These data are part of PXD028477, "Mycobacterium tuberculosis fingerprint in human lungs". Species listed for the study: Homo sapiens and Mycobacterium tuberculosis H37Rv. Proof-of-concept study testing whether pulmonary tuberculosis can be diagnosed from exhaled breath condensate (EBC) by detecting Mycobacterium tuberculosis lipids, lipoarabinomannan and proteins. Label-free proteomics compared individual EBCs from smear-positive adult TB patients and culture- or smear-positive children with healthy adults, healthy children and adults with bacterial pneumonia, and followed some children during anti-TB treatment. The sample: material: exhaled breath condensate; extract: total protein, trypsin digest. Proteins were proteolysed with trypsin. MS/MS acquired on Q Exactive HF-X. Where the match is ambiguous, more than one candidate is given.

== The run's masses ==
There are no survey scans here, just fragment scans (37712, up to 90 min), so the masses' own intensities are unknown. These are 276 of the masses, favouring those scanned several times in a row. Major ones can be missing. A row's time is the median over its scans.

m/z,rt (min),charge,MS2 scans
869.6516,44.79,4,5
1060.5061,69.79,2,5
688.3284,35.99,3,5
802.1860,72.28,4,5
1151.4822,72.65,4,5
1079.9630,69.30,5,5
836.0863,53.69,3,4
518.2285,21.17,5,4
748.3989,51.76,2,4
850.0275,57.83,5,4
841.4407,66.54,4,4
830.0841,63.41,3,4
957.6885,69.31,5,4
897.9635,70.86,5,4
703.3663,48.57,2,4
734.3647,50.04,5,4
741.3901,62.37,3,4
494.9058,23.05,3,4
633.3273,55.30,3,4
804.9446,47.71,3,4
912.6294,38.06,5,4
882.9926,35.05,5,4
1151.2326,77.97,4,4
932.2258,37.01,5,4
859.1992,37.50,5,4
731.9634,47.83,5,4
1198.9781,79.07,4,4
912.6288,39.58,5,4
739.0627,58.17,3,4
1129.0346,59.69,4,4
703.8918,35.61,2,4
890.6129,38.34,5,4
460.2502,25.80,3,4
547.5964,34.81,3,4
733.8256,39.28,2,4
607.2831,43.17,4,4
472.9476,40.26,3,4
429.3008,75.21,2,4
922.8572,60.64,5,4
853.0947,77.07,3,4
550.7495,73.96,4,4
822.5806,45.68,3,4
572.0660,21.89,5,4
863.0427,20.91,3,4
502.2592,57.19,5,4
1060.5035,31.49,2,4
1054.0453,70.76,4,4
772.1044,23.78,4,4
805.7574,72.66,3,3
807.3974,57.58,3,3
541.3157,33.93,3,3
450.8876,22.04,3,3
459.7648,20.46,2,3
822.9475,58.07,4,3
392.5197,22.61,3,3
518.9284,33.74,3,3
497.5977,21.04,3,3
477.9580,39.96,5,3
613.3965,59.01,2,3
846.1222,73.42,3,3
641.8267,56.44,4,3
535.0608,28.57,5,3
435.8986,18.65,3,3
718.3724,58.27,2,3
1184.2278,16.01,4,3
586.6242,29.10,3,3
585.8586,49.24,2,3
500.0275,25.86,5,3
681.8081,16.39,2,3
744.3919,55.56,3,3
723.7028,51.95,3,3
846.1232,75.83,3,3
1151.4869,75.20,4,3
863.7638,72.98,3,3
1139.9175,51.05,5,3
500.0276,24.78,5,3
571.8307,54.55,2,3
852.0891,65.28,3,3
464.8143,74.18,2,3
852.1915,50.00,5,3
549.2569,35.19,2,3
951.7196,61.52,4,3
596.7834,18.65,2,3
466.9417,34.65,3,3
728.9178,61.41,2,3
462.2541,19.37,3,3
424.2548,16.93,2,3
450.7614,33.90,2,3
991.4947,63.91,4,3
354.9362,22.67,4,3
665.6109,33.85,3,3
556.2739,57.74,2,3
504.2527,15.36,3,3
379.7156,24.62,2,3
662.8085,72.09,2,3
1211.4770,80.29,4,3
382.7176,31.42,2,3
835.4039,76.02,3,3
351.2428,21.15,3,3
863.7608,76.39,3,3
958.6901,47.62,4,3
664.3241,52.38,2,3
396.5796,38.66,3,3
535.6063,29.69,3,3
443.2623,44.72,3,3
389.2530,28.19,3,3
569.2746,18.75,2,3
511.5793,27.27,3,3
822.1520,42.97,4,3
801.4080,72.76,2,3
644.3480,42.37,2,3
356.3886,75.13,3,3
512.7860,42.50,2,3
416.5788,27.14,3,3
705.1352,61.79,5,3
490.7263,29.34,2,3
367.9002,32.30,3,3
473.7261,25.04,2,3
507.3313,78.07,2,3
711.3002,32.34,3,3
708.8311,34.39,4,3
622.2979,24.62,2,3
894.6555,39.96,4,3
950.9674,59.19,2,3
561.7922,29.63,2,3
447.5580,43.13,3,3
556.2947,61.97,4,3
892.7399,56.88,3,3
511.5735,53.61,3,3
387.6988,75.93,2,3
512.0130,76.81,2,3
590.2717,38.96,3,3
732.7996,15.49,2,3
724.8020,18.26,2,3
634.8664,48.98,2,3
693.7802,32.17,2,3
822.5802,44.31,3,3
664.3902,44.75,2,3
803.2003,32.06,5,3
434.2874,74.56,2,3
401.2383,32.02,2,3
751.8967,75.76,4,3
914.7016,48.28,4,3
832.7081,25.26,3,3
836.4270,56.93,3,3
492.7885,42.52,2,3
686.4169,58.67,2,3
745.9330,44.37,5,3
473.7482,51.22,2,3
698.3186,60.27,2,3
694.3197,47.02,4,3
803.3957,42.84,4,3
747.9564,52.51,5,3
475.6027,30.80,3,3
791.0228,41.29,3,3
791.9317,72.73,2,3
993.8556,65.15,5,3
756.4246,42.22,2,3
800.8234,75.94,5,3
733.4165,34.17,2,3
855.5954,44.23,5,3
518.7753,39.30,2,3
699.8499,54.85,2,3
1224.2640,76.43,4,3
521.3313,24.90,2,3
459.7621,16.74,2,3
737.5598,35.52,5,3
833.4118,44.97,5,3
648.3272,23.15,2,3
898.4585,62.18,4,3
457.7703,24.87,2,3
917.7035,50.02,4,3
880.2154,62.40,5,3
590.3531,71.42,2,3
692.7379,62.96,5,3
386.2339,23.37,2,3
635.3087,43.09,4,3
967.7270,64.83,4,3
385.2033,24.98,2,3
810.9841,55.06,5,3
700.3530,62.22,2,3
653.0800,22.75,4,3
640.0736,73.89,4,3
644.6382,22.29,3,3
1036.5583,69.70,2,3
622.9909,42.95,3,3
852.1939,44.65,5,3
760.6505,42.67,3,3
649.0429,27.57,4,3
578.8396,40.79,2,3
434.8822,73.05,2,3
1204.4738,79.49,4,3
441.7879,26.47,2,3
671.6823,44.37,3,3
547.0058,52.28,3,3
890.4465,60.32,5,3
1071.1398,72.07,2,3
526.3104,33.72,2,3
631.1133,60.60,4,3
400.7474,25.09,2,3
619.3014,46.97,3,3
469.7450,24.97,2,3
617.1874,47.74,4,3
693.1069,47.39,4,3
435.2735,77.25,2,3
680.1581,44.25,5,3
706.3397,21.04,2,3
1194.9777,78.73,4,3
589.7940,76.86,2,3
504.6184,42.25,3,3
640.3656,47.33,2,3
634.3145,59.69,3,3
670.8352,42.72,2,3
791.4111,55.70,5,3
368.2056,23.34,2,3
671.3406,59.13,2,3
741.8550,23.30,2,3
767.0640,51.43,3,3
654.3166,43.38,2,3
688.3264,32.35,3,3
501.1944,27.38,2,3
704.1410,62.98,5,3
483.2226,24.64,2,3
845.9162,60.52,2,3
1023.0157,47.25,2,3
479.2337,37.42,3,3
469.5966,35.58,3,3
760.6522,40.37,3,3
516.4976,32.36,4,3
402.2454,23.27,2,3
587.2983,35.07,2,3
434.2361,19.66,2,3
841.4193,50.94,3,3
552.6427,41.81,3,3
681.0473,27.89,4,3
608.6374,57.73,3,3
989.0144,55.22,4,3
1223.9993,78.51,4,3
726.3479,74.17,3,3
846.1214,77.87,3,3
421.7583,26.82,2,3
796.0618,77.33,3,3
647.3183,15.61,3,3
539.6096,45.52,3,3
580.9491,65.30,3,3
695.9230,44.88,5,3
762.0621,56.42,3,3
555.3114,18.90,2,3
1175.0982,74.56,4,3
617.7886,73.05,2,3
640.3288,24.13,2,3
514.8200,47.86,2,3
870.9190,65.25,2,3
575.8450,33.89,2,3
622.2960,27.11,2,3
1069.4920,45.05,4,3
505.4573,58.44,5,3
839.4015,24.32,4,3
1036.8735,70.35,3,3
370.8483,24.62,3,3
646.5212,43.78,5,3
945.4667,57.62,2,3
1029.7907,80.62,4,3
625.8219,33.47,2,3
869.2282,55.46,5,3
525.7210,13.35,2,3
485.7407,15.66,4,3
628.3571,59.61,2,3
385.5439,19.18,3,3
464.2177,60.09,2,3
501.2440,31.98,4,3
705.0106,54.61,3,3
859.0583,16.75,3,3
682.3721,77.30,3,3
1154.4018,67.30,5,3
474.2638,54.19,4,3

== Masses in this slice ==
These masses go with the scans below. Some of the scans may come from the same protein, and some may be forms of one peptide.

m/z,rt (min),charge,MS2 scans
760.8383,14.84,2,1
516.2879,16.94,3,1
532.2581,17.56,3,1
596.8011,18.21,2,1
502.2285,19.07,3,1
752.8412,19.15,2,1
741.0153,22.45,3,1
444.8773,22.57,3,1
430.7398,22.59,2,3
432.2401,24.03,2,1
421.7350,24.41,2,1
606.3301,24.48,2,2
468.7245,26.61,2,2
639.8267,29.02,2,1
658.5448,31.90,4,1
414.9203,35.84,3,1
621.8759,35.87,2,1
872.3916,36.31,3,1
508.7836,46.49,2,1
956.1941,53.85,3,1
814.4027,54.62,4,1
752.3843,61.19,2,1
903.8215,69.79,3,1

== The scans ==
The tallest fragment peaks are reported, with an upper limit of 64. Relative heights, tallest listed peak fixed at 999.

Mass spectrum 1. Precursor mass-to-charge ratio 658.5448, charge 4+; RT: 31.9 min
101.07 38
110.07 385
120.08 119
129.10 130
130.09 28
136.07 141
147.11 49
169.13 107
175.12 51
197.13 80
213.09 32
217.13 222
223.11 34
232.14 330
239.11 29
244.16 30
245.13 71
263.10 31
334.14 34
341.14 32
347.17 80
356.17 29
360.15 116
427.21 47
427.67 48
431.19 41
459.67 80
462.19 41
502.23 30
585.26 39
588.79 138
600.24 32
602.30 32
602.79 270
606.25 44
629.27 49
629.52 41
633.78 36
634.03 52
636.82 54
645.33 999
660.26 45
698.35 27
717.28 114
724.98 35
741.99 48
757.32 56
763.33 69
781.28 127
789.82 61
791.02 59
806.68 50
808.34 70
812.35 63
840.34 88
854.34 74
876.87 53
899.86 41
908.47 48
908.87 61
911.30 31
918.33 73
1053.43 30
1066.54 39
Suggested sequence: VPFDAATLHTSTAMAAQHGM(ox)DDDGR, probability 99%
Explained peaks: 175.12 = y1+, 232.14 = y2+, 347.17 = y3+, 462.19 = y4+, 781.28 = y7+, 918.33 = y8+, 459.67 = y8++, 660.26 = y12++, 789.82 = y15++, 840.34 = y16++, 908.87 = y17++, 606.25 = y17+++, 724.98 = y21+++, 763.33 = y22+++, 812.35 = y23+++, 633.78 = y24++++, 197.13 = b2+, 717.28 = y7-CH4SO+, 854.34 = y8-CH4SO+, 427.67 = y8-CH4SO++, 1053.43 = y10-CH4SO+, 808.34 = y16-CH4SO++, 876.87 = y17-CH4SO++, 899.86 = y17-H2O++, 169.13 = a2+, 334.14 = internal FDA, 360.15 = internal PFD, 431.19 = internal PFDA, 502.23 = internal PFDAA, 101.07 = Q immonium, 110.07 = H immonium, 120.08 = F immonium, 634.03 = y24++++ 13C

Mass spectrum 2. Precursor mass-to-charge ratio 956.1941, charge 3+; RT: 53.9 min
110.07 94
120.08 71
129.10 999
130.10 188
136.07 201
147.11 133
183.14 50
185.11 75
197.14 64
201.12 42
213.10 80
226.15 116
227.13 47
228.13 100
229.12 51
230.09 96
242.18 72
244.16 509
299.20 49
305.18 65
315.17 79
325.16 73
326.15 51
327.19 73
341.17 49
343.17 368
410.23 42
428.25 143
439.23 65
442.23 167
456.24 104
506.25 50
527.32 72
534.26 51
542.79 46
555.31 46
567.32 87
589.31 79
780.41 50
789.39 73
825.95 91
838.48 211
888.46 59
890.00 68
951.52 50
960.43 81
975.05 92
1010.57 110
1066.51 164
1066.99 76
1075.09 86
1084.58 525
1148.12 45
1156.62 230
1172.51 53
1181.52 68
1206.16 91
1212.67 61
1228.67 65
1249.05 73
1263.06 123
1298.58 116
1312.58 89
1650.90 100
Suggested sequence: LDGGLVYEAGLKPNNLKPVVAEFHGTK, probability 90%
Explained peaks: 147.11 = y1+, 305.18 = y3+, 589.31 = y5+, 789.39 = y7+, 888.46 = y8+, 1084.58 = y10+, 542.79 = y10++, 1212.67 = y11+, 1650.90 = y15+, 825.95 = y15++, 890.00 = y16++, 975.05 = y18++, 1010.57 = y19++, 1156.62 = y21++, 1206.16 = y22++, 229.12 = b2+, 456.24 = b5+, 555.31 = b6+, 129.10 = y1-H2O+, 1148.12 = y21-NH3++, 428.25 = a5+, 527.32 = a6+, 228.13 = internal GGL, 439.23 = internal PNNL, 567.32 = internal PNNLK, 110.07 = H immonium, 120.08 = F immonium, 136.07 = Y immonium

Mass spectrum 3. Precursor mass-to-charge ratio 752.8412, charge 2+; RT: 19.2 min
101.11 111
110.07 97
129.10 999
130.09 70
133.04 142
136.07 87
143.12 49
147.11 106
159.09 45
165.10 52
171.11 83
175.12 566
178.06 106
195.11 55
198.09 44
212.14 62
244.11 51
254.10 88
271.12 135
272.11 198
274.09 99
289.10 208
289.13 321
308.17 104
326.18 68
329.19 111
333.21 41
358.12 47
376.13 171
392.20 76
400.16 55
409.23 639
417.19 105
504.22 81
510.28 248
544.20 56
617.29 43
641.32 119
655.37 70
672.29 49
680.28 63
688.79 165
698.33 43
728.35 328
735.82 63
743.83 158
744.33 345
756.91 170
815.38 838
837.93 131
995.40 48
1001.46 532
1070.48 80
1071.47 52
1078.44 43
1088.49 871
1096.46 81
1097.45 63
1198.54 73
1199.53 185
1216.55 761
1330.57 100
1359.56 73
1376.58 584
Suggested sequence: KC(cam)QSWSSMTPHR, probability 99%
Explained peaks: 175.12 = y1+, 409.23 = y3+, 510.28 = y4+, 641.32 = y5+, 728.35 = y6+, 815.38 = y7+, 1001.46 = y8+, 1088.49 = y9+, 1216.55 = y10+, 1376.58 = y11+, 688.79 = y11++, 289.13 = b2+, 417.19 = b3+, 504.22 = b4+, 995.40 = b8+, 1096.46 = b9+, 1330.57 = b11+, 392.20 = y3-NH3+, 1070.48 = y9-H2O+, 1071.47 = y9-NH3+, 1198.54 = y10-H2O+, 1199.53 = y10-NH3+, 1359.56 = y11-NH3+, 680.28 = y11-NH3++, 271.12 = b2-H2O+, 272.11 = b2-NH3+, 400.16 = b3-NH3+, 672.29 = b5-H2O+, 1078.44 = b9-H2O+, 101.11 = a1+, 743.83 = parent-H2O++, 744.33 = parent-NH3++, 289.10 = internal C(cam)Q, 358.12 = internal C(cam)QS-H2O, 376.13 = internal C(cam)QS, 110.07 = H immonium, 133.04 = C(cam) immonium, 159.09 = W immonium

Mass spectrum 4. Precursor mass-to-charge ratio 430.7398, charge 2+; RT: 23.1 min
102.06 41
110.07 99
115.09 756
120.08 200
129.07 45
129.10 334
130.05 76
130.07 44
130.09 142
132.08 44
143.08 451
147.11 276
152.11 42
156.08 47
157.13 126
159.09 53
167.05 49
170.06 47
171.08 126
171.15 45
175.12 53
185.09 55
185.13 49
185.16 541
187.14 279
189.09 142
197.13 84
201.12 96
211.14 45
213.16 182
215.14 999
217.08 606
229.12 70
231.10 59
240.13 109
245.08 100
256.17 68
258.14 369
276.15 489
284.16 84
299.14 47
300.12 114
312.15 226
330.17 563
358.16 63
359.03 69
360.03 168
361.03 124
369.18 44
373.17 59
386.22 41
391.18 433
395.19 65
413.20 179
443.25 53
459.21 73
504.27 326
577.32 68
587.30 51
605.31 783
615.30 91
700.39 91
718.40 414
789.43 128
Suggested sequence: AALTIDEK, probability 99%
Explained peaks: 147.11 = y1+, 276.15 = y2+, 391.18 = y3+, 504.27 = y4+, 605.31 = y5+, 718.40 = y6+, 789.43 = y7+, 143.08 = b2+, 256.17 = b3+, 129.10 = y1-H2O+, 130.09 = y1-NH3+, 258.14 = y2-H2O+, 373.17 = y3-H2O+, 587.30 = y5-H2O+, 700.39 = y6-H2O+, 386.22 = y7-H2O++, 115.09 = a2+, 157.13 = internal AL-CO, 185.13 = internal AL, 187.14 = internal LT-CO, 197.13 = internal LT-H2O, 201.12 = internal ID-CO, 215.14 = internal LT, 217.08 = internal DE-CO, 229.12 = internal ID, 245.08 = internal DE, 312.15 = internal TID-H2O, 330.17 = internal TID, 358.16 = internal IDE, 443.25 = internal LTID, 459.21 = internal TIDE, 102.06 = E immonium

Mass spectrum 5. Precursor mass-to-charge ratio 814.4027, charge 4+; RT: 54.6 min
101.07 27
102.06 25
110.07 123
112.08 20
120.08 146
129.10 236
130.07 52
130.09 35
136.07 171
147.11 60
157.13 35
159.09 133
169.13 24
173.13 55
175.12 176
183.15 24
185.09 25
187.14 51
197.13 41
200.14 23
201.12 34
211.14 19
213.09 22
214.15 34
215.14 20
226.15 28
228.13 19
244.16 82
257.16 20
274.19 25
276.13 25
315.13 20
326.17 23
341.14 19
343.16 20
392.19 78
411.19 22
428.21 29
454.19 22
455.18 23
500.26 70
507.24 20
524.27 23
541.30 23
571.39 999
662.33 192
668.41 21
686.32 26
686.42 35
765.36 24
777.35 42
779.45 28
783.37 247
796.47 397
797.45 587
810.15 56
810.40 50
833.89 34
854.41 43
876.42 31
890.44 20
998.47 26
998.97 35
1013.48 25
Suggested sequence: QLDDLKGAFASLSELHC(cam)DKLHVDPENFR, probability 90%
Explained peaks: 175.12 = y1+, 662.33 = y5+, 777.35 = y6+, 876.42 = y7+, 1013.48 = y8+, 507.24 = y8++, 765.36 = y12++, 833.89 = y13++, 890.44 = y14++, 998.47 = y16++, 454.19 = b4-H2O+, 455.18 = b4-NH3+, 101.07 = a1+, 214.15 = a2+, 810.15 = parent-NH3++++, 102.06 = E immonium, 110.07 = H immonium, 120.08 = F immonium, 810.40 = parent-NH3++++ 13C, 998.97 = y16++ 13C

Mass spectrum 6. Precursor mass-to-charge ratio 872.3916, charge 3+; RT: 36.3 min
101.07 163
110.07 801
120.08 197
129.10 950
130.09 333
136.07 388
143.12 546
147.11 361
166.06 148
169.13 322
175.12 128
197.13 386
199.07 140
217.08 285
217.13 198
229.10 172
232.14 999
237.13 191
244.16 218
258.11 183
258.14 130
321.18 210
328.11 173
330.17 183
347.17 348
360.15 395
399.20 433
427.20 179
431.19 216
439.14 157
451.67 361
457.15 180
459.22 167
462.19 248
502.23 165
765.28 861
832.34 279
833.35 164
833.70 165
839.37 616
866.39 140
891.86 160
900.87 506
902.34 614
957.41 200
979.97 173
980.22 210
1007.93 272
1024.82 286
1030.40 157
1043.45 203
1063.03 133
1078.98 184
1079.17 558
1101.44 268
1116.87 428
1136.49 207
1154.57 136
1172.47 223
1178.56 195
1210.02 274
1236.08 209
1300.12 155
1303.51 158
Compared with scan 1, this peptide measures about 16.00 Da lighter. Shared peaks include scan 1's b2+, y1+, y2+, y3+ and y4+. Moved by the same mass, divided by the ion's charge: that scan's y7+ to 765.28, y8+ to 902.34, y8++ to 451.67, y16++ to 832.34, y17++ to 900.87.
Suggested sequence: VPFDAATLHTSTAMAAQHGMDDDGR, probability 99%
Explained peaks: 175.12 = y1+, 232.14 = y2+, 347.17 = y3+, 462.19 = y4+, 765.28 = y7+, 902.34 = y8+, 451.67 = y8++, 1030.40 = y9+, 1101.44 = y10+, 1172.47 = y11+, 1303.51 = y12+, 832.34 = y16++, 900.87 = y17++, 957.41 = y18++, 1007.93 = y19++, 1043.45 = y20++, 1078.98 = y21++, 1136.49 = y22++, 1210.02 = y23++, 839.37 = y24+++, 197.13 = b2+, 459.22 = b4+, 891.86 = y17-H2O++, 169.13 = a2+, 866.39 = parent-H2O+++, 258.11 = internal DAA, 360.15 = internal PFD, 431.19 = internal PFDA, 502.23 = internal PFDAA, 101.07 = Q immonium, 110.07 = H immonium, 120.08 = F immonium

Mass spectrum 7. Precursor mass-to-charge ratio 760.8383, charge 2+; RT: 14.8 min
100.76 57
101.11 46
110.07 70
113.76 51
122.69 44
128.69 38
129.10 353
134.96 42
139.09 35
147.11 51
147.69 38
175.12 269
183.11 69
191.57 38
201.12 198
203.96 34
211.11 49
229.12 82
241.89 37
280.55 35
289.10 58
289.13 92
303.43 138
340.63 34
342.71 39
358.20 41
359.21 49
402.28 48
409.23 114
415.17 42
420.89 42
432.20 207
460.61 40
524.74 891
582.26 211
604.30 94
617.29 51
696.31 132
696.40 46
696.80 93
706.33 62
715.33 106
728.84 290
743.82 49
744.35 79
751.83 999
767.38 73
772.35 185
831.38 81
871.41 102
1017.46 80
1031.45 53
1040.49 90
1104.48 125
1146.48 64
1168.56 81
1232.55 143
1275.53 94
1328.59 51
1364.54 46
Compared with scan 3, the neutral mass is about 15.99 Da heavier. The peaks in common include that scan's b2+, y1+ and y3+. Moved by the same mass: scan 3's y6+ to 744.35, y7+ to 831.38, y8+ to 1017.46, y9+ to 1104.48, y10+ to 1232.55.
Suggested sequence: KC(cam)QSWSSM(ox)TPHR, probability 99%
Explained peaks: 175.12 = y1+, 409.23 = y3+, 744.35 = y6+, 831.38 = y7+, 1017.46 = y8+, 1104.48 = y9+, 1232.55 = y10+, 289.13 = b2+, 767.38 = y7-CH4SO+, 1040.49 = y9-CH4SO+, 101.11 = a1+, 728.84 = parent-CH4SO++, 751.83 = parent-H2O++, 110.07 = H immonium

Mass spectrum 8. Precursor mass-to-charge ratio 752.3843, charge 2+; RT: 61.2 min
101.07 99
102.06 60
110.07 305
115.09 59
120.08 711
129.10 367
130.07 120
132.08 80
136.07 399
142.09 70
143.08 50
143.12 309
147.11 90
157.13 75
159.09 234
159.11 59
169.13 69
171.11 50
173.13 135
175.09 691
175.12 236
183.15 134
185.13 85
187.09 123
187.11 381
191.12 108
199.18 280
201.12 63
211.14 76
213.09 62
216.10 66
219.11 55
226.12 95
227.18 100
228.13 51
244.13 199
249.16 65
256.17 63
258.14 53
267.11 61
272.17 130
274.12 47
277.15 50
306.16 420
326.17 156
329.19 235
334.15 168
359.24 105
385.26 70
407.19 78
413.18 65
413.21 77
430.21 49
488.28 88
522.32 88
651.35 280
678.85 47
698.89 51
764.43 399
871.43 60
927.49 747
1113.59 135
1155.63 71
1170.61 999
Suggested sequence: FWGK(cm)YLYEIAR, probability 75%; alternatively something unlisted, probability 25%
Explained peaks: 175.12 = y1+, 359.24 = y3+, 488.28 = y4+, 651.35 = y5+, 764.43 = y6+, 927.49 = y7+, 1113.59 = y8+, 1170.61 = y9+, 678.85 = y10++, 334.15 = b2+, 306.16 = a2+, 157.13 = internal IA-CO, 185.13 = internal IA, 244.13 = internal GK(cm), 249.16 = internal YL-CO, 277.15 = internal YL, 407.19 = internal GK(cm)Y, 430.21 = internal WGK(cm), 102.06 = E immonium, 120.08 = F immonium, 136.07 = Y immonium, 159.09 = W immonium

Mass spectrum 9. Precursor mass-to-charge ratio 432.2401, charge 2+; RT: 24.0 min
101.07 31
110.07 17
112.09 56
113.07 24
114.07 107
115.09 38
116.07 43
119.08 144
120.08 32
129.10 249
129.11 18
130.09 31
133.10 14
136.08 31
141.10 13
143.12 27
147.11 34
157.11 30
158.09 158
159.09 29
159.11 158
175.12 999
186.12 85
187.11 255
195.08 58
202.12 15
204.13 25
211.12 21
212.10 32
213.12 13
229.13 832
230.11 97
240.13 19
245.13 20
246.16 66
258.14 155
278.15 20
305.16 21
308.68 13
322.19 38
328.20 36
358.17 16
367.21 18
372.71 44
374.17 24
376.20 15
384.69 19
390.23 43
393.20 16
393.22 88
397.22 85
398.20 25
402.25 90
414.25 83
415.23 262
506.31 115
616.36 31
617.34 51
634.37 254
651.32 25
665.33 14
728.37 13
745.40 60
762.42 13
Suggested sequence: TQQLAFR, probability 99%
Protein: Complement C3 (C3, P01024)
Explained peaks: 175.12 = y1+, 322.19 = y2+, 393.22 = y3+, 506.31 = y4+, 634.37 = y5+, 762.42 = y6+, 230.11 = b2+, 358.17 = b3+, 157.11 = y1-H2O+, 158.09 = y1-NH3+, 305.16 = y2-NH3+, 376.20 = y3-NH3+, 617.34 = y5-NH3+, 745.40 = y6-NH3+, 212.10 = b2-H2O+, 202.12 = a2+, 101.07 = Q immonium, 112.09 = R-NH3 immonium, 120.08 = F immonium, 129.11 = R immonium

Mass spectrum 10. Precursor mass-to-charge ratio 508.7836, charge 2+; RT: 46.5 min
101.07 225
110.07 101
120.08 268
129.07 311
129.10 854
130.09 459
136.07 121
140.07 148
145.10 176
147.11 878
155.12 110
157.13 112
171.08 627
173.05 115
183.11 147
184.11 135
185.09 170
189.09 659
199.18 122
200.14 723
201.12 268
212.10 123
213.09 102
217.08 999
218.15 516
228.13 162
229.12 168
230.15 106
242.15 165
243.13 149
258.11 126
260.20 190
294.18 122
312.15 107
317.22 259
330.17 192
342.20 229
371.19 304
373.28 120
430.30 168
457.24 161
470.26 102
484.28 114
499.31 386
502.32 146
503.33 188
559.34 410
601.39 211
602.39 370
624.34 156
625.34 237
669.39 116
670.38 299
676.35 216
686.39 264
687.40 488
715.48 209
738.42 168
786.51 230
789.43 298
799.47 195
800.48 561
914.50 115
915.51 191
Suggested sequence: TDLQELVAK, probability 99%
Explained peaks: 147.11 = y1+, 218.15 = y2+, 317.22 = y3+, 430.30 = y4+, 559.34 = y5+, 687.40 = y6+, 800.48 = y7+, 915.51 = y8+, 217.08 = b2+, 330.17 = b3+, 129.10 = y1-H2O+, 130.09 = y1-NH3+, 200.14 = y2-H2O+, 201.12 = y2-NH3+, 669.39 = y6-H2O+, 670.38 = y6-NH3+, 312.15 = b3-H2O+, 189.09 = a2+, 342.20 = internal ELV, 371.19 = internal LQE, 470.26 = internal QELV, 484.28 = internal LQEL, 101.07 = Q immonium

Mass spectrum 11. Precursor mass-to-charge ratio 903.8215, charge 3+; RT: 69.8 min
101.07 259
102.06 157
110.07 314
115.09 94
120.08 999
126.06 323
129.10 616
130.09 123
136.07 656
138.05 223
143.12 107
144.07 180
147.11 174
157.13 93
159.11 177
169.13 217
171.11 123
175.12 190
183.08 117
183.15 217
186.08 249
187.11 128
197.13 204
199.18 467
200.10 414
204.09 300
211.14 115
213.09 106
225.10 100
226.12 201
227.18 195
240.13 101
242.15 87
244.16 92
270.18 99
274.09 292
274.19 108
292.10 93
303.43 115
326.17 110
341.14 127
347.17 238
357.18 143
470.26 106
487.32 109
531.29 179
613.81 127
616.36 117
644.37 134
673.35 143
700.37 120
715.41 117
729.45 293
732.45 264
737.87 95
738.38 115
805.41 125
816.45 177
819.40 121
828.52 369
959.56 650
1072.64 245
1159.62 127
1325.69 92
Suggested sequence: LIQKKLEDDFDEYIMVIENIIK, probability 90%
Explained peaks: 147.11 = y1+, 487.32 = y4+, 244.16 = y4++, 616.36 = y5+, 729.45 = y6+, 828.52 = y7+, 959.56 = y8+, 1072.64 = y9+, 227.18 = b2+, 673.35 = b11++, 737.87 = b12++, 819.40 = b13++, 129.10 = y1-H2O+, 130.09 = y1-NH3+, 805.41 = y13-NH3++, 199.18 = a2+, 357.18 = internal IEN, 470.26 = internal IENI, 101.07 = Q immonium, 102.06 = E immonium, 120.08 = F immonium, 136.07 = Y immonium, 738.38 = b12++ 13C

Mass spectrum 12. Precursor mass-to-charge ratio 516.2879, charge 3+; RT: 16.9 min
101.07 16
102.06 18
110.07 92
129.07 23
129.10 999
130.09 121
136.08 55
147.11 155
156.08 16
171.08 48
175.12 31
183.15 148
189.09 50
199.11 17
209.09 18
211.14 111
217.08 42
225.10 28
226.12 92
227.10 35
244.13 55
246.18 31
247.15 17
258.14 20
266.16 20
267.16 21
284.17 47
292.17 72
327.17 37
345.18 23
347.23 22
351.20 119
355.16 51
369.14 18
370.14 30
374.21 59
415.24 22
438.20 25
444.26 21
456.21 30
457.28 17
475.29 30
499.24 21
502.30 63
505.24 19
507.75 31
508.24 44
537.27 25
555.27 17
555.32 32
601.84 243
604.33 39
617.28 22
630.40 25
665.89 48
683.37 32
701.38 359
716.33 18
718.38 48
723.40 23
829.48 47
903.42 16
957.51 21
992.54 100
Suggested sequence: TDKPIYKPEQTVK, probability 99%
Explained peaks: 147.11 = y1+, 246.18 = y2+, 347.23 = y3+, 475.29 = y4+, 604.33 = y5+, 701.38 = y6+, 351.20 = y6++, 829.48 = y7+, 415.24 = y7++, 992.54 = y8+, 601.84 = y10++, 665.89 = y11++, 444.26 = y11+++, 723.40 = y12++, 217.08 = b2+, 345.18 = b3+, 555.32 = b5+, 718.38 = b6+, 129.10 = y1-H2O+, 130.09 = y1-NH3+, 457.28 = y4-H2O+, 683.37 = y6-H2O+, 327.17 = b3-H2O+, 189.09 = a2+, 183.15 = internal PI-CO, 199.11 = internal PE-CO, 209.09 = internal PE-H2O, 211.14 = internal PI, 227.10 = internal PE, 244.13 = internal DK, 292.17 = internal YK, 355.16 = internal PEQ, 374.21 = internal PIY, 456.21 = internal PEQT, 502.30 = internal KPIY, 101.07 = Q immonium, 102.06 = E immonium, 136.08 = Y immonium

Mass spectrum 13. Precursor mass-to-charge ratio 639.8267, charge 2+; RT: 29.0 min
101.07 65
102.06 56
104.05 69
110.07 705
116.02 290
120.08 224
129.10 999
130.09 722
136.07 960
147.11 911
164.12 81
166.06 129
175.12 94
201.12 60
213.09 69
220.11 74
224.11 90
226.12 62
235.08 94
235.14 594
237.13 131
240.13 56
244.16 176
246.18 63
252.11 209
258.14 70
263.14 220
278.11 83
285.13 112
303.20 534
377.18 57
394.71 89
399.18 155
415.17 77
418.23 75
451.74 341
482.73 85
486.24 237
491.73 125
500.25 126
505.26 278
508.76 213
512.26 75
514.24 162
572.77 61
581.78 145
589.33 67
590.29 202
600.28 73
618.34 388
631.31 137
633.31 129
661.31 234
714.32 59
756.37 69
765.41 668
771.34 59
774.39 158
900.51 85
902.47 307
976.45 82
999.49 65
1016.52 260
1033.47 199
Suggested sequence: VYNHFISDGVK, probability 99%
Explained peaks: 147.11 = y1+, 246.18 = y2+, 303.20 = y3+, 418.23 = y4+, 505.26 = y5+, 618.34 = y6+, 765.41 = y7+, 902.47 = y8+, 451.74 = y8++, 1016.52 = y9+, 508.76 = y9++, 590.29 = y10++, 263.14 = b2+, 377.18 = b3+, 514.24 = b4+, 661.31 = b5+, 774.39 = b6+, 976.45 = b8+, 1033.47 = b9+, 129.10 = y1-H2O+, 130.09 = y1-NH3+, 999.49 = y9-NH3+, 500.25 = y9-NH3++, 581.78 = y10-NH3++, 235.14 = a2+, 486.24 = a4+, 633.31 = a5+, 631.31 = parent-NH3++, 201.12 = internal IS, 224.11 = internal NH-CO, 252.11 = internal NH, 278.11 = internal YN, 285.13 = internal HF, 399.18 = internal NHF, 415.17 = internal YNH, 512.26 = internal NHFI, 110.07 = H immonium, 120.08 = F immonium, 136.07 = Y immonium

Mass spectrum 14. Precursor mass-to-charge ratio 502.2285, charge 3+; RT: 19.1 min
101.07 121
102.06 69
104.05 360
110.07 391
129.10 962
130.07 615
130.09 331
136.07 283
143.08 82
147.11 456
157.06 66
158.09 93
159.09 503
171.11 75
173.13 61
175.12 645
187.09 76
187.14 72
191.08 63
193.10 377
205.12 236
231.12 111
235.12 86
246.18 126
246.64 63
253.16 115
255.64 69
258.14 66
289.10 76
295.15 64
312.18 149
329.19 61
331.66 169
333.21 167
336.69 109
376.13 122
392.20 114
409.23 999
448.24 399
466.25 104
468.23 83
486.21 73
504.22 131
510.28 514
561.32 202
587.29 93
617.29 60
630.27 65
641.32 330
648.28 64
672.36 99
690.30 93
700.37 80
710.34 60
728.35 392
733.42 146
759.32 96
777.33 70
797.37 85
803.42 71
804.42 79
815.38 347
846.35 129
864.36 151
The same neutral mass as scan 3, at another charge and at about the same time. Shared peaks include scan 3's b4+, y1+, y3+, y4+, y5+, y6+ and y7+.
Suggested sequence: KC(cam)QSWSSMTPHR, probability 99%
Explained peaks: 175.12 = y1+, 312.18 = y2+, 409.23 = y3+, 205.12 = y3++, 510.28 = y4+, 255.64 = y4++, 641.32 = y5+, 728.35 = y6+, 815.38 = y7+, 504.22 = b4+, 690.30 = b5+, 777.33 = b6+, 864.36 = b7+, 158.09 = y1-NH3+, 295.15 = y2-NH3+, 392.20 = y3-NH3+, 246.64 = y4-H2O++, 710.34 = y6-H2O+, 797.37 = y7-H2O+, 486.21 = b4-H2O+, 759.32 = b6-H2O+, 846.35 = b7-H2O+, 235.12 = internal PH, 289.10 = internal C(cam)Q, 376.13 = internal C(cam)QS, 101.07 = Q immonium, 104.05 = M immonium, 110.07 = H immonium, 159.09 = W immonium
Another precursor seems to contribute: GYKHTLNQIDSVK, 3+, precursor 501.60. Ions: 147.11 = y1+, 246.18 = y2+, 333.21 = y3+, 448.24 = y4+, 561.32 = y5+, 587.29 = b5+, 700.37 = b6+, 803.42 = y7+

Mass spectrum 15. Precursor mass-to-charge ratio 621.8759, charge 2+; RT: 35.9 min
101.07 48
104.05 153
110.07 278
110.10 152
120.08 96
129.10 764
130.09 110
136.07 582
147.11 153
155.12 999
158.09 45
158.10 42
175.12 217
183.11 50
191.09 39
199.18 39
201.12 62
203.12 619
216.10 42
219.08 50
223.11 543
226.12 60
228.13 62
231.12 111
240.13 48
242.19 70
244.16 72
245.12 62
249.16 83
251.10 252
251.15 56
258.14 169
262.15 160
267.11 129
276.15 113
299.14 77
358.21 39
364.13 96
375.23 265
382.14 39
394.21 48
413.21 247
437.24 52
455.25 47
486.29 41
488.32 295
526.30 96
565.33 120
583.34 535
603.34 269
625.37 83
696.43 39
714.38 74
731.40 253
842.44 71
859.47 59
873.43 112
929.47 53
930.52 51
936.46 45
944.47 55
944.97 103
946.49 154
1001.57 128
Suggested sequence: IKASFIPPLEK, probability 99%
Explained peaks: 147.11 = y1+, 276.15 = y2+, 486.29 = y4+, 583.34 = y5+, 696.43 = y6+, 930.52 = y8+, 1001.57 = y9+, 565.33 = y10++, 242.19 = b2+, 129.10 = y1-H2O+, 130.09 = y1-NH3+, 258.14 = y2-H2O+, 120.08 = F immonium

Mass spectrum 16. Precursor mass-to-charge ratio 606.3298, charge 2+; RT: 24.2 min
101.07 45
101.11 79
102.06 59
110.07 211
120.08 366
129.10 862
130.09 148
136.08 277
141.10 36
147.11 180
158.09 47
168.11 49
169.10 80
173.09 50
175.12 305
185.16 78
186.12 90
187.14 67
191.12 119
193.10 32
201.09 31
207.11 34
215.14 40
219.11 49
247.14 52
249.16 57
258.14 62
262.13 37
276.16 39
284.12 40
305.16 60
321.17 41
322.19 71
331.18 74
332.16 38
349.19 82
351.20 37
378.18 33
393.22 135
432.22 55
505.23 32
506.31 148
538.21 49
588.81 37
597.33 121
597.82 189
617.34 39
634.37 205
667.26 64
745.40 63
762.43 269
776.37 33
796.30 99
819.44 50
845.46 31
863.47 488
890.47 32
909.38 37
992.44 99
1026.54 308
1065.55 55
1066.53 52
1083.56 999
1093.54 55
Relative to scan 9, this peptide measures about 348.18 Da heavier. Recurring here: that scan's y1+, y2+, y3+, y4+, y5+ and y6+.
Suggested sequence: KGYTQQLAFR, probability 99%
Protein: Complement C3 (C3, P01024)
Explained peaks: 175.12 = y1+, 322.19 = y2+, 393.22 = y3+, 506.31 = y4+, 634.37 = y5+, 762.43 = y6+, 863.47 = y7+, 1026.54 = y8+, 1083.56 = y9+, 186.12 = b2+, 349.19 = b3+, 819.44 = b7+, 890.47 = b8+, 158.09 = y1-NH3+, 305.16 = y2-NH3+, 617.34 = y5-NH3+, 745.40 = y6-NH3+, 845.46 = y7-H2O+, 1065.55 = y9-H2O+, 1066.53 = y9-NH3+, 168.11 = b2-H2O+, 169.10 = b2-NH3+, 331.18 = b3-H2O+, 332.16 = b3-NH3+, 432.22 = b4-H2O+, 101.11 = a1+, 597.33 = parent-H2O++, 597.82 = parent-NH3++, 191.12 = internal AF-CO, 219.11 = internal AF, 101.07 = Q immonium, 120.08 = F immonium, 136.08 = Y immonium

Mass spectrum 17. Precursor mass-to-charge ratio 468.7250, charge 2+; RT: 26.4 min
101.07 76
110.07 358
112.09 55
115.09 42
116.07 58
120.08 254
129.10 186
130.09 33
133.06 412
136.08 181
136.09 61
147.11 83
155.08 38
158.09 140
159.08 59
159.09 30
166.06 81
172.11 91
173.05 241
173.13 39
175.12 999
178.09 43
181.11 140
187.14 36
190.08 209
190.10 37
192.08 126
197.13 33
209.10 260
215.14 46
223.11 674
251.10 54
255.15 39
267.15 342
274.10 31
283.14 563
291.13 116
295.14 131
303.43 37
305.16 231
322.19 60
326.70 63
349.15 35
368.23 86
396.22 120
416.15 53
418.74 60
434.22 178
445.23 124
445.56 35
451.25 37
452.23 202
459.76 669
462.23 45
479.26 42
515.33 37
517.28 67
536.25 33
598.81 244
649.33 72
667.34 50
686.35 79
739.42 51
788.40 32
Suggested sequence: unidentified

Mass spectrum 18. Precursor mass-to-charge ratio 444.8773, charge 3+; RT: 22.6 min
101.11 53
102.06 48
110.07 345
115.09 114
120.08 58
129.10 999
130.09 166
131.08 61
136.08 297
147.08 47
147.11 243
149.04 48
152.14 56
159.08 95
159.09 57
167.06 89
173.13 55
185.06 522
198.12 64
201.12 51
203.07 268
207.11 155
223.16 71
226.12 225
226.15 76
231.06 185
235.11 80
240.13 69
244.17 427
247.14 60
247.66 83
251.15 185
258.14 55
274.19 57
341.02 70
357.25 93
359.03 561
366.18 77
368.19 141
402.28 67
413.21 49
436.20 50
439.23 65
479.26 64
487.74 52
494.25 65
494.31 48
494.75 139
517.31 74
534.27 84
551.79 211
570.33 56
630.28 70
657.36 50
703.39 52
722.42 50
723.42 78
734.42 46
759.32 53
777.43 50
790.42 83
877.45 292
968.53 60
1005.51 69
Suggested sequence: DDPQSSWDRVK, probability 99%
Explained peaks: 147.11 = y1+, 402.28 = y3+, 517.31 = y4+, 703.39 = y5+, 790.42 = y6+, 877.45 = y7+, 439.23 = y7++, 1005.51 = y8+, 551.79 = y9++, 368.19 = y9+++, 231.06 = b2+, 129.10 = y1-H2O+, 130.09 = y1-NH3+, 494.25 = y8-H2O++, 494.75 = y8-NH3++, 203.07 = a2+, 101.11 = K immonium, 159.09 = W immonium

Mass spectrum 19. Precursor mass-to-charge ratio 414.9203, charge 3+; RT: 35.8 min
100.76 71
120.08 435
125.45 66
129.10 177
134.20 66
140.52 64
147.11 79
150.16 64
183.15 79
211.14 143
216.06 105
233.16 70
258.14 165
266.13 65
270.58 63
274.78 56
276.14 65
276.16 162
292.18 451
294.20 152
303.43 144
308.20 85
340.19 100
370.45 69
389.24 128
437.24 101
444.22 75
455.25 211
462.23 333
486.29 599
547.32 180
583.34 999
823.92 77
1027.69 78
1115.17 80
Same neutral mass as scan 15, at another charge and at about the same time. Recurring here: scan 15's y1+, y2+, y4+ and y5+.
Suggested sequence: IKASFIPPLEK, probability 99%
Explained peaks: 147.11 = y1+, 276.16 = y2+, 389.24 = y3+, 486.29 = y4+, 583.34 = y5+, 292.18 = y5++, 547.32 = b5+, 129.10 = y1-H2O+, 258.14 = y2-H2O+, 183.15 = internal IP-CO, 211.14 = internal IP, 308.20 = internal IPP, 340.19 = internal PLE, 437.24 = internal PPLE, 120.08 = F immonium

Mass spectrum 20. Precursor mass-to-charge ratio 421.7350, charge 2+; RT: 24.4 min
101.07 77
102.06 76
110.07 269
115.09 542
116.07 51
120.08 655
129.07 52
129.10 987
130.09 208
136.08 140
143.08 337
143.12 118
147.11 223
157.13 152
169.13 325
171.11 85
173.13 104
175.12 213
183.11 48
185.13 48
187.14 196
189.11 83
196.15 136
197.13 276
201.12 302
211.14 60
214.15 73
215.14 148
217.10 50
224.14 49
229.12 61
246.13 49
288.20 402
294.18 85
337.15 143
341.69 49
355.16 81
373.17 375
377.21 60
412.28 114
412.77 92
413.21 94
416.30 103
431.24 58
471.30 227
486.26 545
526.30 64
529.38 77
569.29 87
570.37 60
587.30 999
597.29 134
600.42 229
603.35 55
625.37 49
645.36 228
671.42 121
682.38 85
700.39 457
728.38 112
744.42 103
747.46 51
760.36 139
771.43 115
Against scan 4, the neutral mass is about 18.01 Da lighter. Recurring here: that scan's b2+ and y1+. Moved by the same mass: scan 4's y3+ to 373.17, y4+ to 486.26, y5+ to 587.30, y6+ to 700.39, y7+ to 771.43.
Suggested sequence: AALTID(-h2o)EK, probability 55%; alternatively AALTIDE(-h2o)K, probability 35%
Explained peaks (best match): 147.11 = y1+, 373.17 = y3+, 486.26 = y4+, 587.30 = y5+, 700.39 = y6+, 771.43 = y7+, 143.08 = b2+, 129.10 = y1-H2O+, 130.09 = y1-NH3+, 355.16 = y3-H2O+, 569.29 = y5-H2O+, 682.38 = y6-H2O+, 341.69 = y6-H2O++, 377.21 = y7-H2O++, 115.09 = a2+, 102.06 = E immonium

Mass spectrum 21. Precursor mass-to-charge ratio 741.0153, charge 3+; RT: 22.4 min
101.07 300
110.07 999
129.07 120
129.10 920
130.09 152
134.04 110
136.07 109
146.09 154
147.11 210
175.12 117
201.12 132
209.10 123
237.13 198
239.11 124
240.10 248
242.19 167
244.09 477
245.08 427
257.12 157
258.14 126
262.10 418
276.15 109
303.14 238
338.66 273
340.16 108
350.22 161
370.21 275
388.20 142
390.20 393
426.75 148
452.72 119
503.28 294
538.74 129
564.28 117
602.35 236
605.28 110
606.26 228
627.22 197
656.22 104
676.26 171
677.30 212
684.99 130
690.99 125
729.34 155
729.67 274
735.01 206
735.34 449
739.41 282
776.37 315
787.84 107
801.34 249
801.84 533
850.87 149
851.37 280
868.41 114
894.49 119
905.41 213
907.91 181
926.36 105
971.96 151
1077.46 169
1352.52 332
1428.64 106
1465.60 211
Suggested sequence: QQTQHAVEGDC(cam)DIHVLKQD, probability 99%
Explained peaks: 134.04 = y1+, 262.10 = y2+, 390.20 = y3+, 503.28 = y4+, 602.35 = y5+, 739.41 = y6+, 370.21 = y6++, 426.75 = y7++, 564.28 = y9++, 1428.64 = y12+, 868.41 = y15++, 257.12 = b2+, 244.09 = y2-H2O+, 245.08 = y2-NH3+, 239.11 = b2-H2O+, 240.10 = b2-NH3+, 340.16 = b3-H2O+, 605.28 = b5-H2O+, 606.26 = b5-NH3+, 303.14 = b5-H2O++, 677.30 = b6-NH3+, 338.66 = b6-H2O++, 776.37 = b7-NH3+, 388.20 = b7-H2O++, 905.41 = b8-NH3+, 452.72 = b8-H2O++, 1077.46 = b10-NH3+, 538.74 = b10-H2O++, 1352.52 = b12-NH3+, 676.26 = b12-H2O++, 1465.60 = b13-NH3+, 801.34 = b14-H2O++, 801.84 = b14-NH3++, 850.87 = b15-H2O++, 851.37 = b15-NH3++, 907.91 = b16-NH3++, 971.96 = b17-NH3++, 101.07 = a1+, 735.01 = parent-H2O+++, 735.34 = parent-NH3+++, 209.10 = internal HA, 237.13 = internal HV, 242.19 = internal LK, 350.22 = internal IHV, 110.07 = H immonium

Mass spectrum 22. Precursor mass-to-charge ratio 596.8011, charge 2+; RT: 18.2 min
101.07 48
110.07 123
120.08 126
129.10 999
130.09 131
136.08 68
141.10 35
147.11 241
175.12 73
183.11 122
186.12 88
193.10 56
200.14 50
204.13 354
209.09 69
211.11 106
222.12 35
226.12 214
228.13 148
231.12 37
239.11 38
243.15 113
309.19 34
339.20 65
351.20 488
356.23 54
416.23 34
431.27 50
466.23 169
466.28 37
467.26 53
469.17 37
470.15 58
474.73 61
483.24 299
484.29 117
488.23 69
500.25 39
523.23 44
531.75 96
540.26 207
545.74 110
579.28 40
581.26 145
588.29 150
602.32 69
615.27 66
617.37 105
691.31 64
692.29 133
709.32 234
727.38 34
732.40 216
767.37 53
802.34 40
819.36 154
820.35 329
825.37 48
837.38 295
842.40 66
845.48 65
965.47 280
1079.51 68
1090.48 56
Suggested sequence: LNKQQDDFGK, probability 99%
Explained peaks: 147.11 = y1+, 204.13 = y2+, 351.20 = y3+, 466.23 = y4+, 581.26 = y5+, 709.32 = y6+, 837.38 = y7+, 965.47 = y8+, 483.24 = y8++, 1079.51 = y9+, 540.26 = y9++, 228.13 = b2+, 356.23 = b3+, 484.29 = b4+, 727.38 = b6+, 842.40 = b7+, 129.10 = y1-H2O+, 130.09 = y1-NH3+, 186.12 = y2-H2O+, 691.31 = y6-H2O+, 692.29 = y6-NH3+, 819.36 = y7-H2O+, 820.35 = y7-NH3+, 474.73 = y8-NH3++, 531.75 = y9-NH3++, 211.11 = b2-NH3+, 339.20 = b3-NH3+, 466.28 = b4-H2O+, 467.26 = b4-NH3+, 825.37 = b7-NH3+, 200.14 = a2+, 588.29 = parent-NH3++, 243.15 = internal NK, 500.25 = internal KQQD, 101.07 = Q immonium, 120.08 = F immonium

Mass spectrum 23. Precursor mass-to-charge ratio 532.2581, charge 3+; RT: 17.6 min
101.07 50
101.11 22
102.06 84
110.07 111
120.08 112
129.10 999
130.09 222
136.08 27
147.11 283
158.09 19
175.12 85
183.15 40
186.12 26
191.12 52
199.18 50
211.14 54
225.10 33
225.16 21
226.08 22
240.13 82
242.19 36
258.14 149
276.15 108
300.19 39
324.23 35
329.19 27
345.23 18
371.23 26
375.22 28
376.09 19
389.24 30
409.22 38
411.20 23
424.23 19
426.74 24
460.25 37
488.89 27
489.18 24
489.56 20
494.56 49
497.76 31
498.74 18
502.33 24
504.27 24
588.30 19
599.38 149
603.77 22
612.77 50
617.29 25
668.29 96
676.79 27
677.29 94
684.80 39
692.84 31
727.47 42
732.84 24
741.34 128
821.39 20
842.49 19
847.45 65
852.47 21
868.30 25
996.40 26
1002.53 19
Suggested sequence: LKEC(cys)C(cam)DKPLLEK, probability 90%
Explained peaks: 147.11 = y1+, 276.15 = y2+, 389.24 = y3+, 502.33 = y4+, 599.38 = y5+, 300.19 = y5++, 727.47 = y6+, 842.49 = y7+, 1002.53 = y8+, 612.77 = y9++, 677.29 = y10++, 741.34 = y11++, 494.56 = y11+++, 242.19 = b2+, 371.23 = b3+, 868.30 = b6+, 996.40 = b7+, 603.77 = b9++, 129.10 = y1-H2O+, 130.09 = y1-NH3+, 258.14 = y2-H2O+, 668.29 = y10-H2O++, 732.84 = y11-NH3++, 225.16 = b2-NH3+, 324.23 = internal PLL, 101.11 = K immonium, 102.06 = E immonium

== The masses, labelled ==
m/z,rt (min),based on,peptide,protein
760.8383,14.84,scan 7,KC(cam)QSWSSM(ox)TPHR,-
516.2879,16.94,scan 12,TDKPIYKPEQTVK,-
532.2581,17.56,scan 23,LKEC(cys)C(cam)DKPLLEK,-
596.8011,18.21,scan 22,LNKQQDDFGK,-
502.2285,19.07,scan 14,KC(cam)QSWSSMTPHR,-
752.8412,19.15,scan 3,KC(cam)QSWSSMTPHR,-
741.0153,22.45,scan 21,QQTQHAVEGDC(cam)DIHVLKQD,-
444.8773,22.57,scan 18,DDPQSSWDRVK,-
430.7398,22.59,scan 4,AALTIDEK,-
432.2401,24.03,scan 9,TQQLAFR,C3
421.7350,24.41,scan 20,AALTID(-h2o)EK (site uncertain),-
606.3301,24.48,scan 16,KGYTQQLAFR,C3
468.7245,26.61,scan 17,unassigned,-
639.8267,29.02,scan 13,VYNHFISDGVK,-
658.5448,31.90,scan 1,VPFDAATLHTSTAMAAQHGM(ox)DDDGR,-
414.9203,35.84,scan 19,IKASFIPPLEK,-
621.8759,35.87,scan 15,IKASFIPPLEK,-
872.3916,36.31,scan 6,VPFDAATLHTSTAMAAQHGMDDDGR,-
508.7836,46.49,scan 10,TDLQELVAK,-
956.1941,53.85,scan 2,LDGGLVYEAGLKPNNLKPVVAEFHGTK,-
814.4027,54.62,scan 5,QLDDLKGAFASLSELHC(cam)DKLHVDPENFR,-
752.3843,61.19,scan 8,FWGK(cm)YLYEIAR (uncertain),-
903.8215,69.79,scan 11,LIQKKLEDDFDEYIMVIENIIK,-

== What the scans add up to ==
- Scans 9 and 16: 2 peptides of Complement C3 (C3, P01024). These scans cover residues 1051-1060 of its 1663 residues.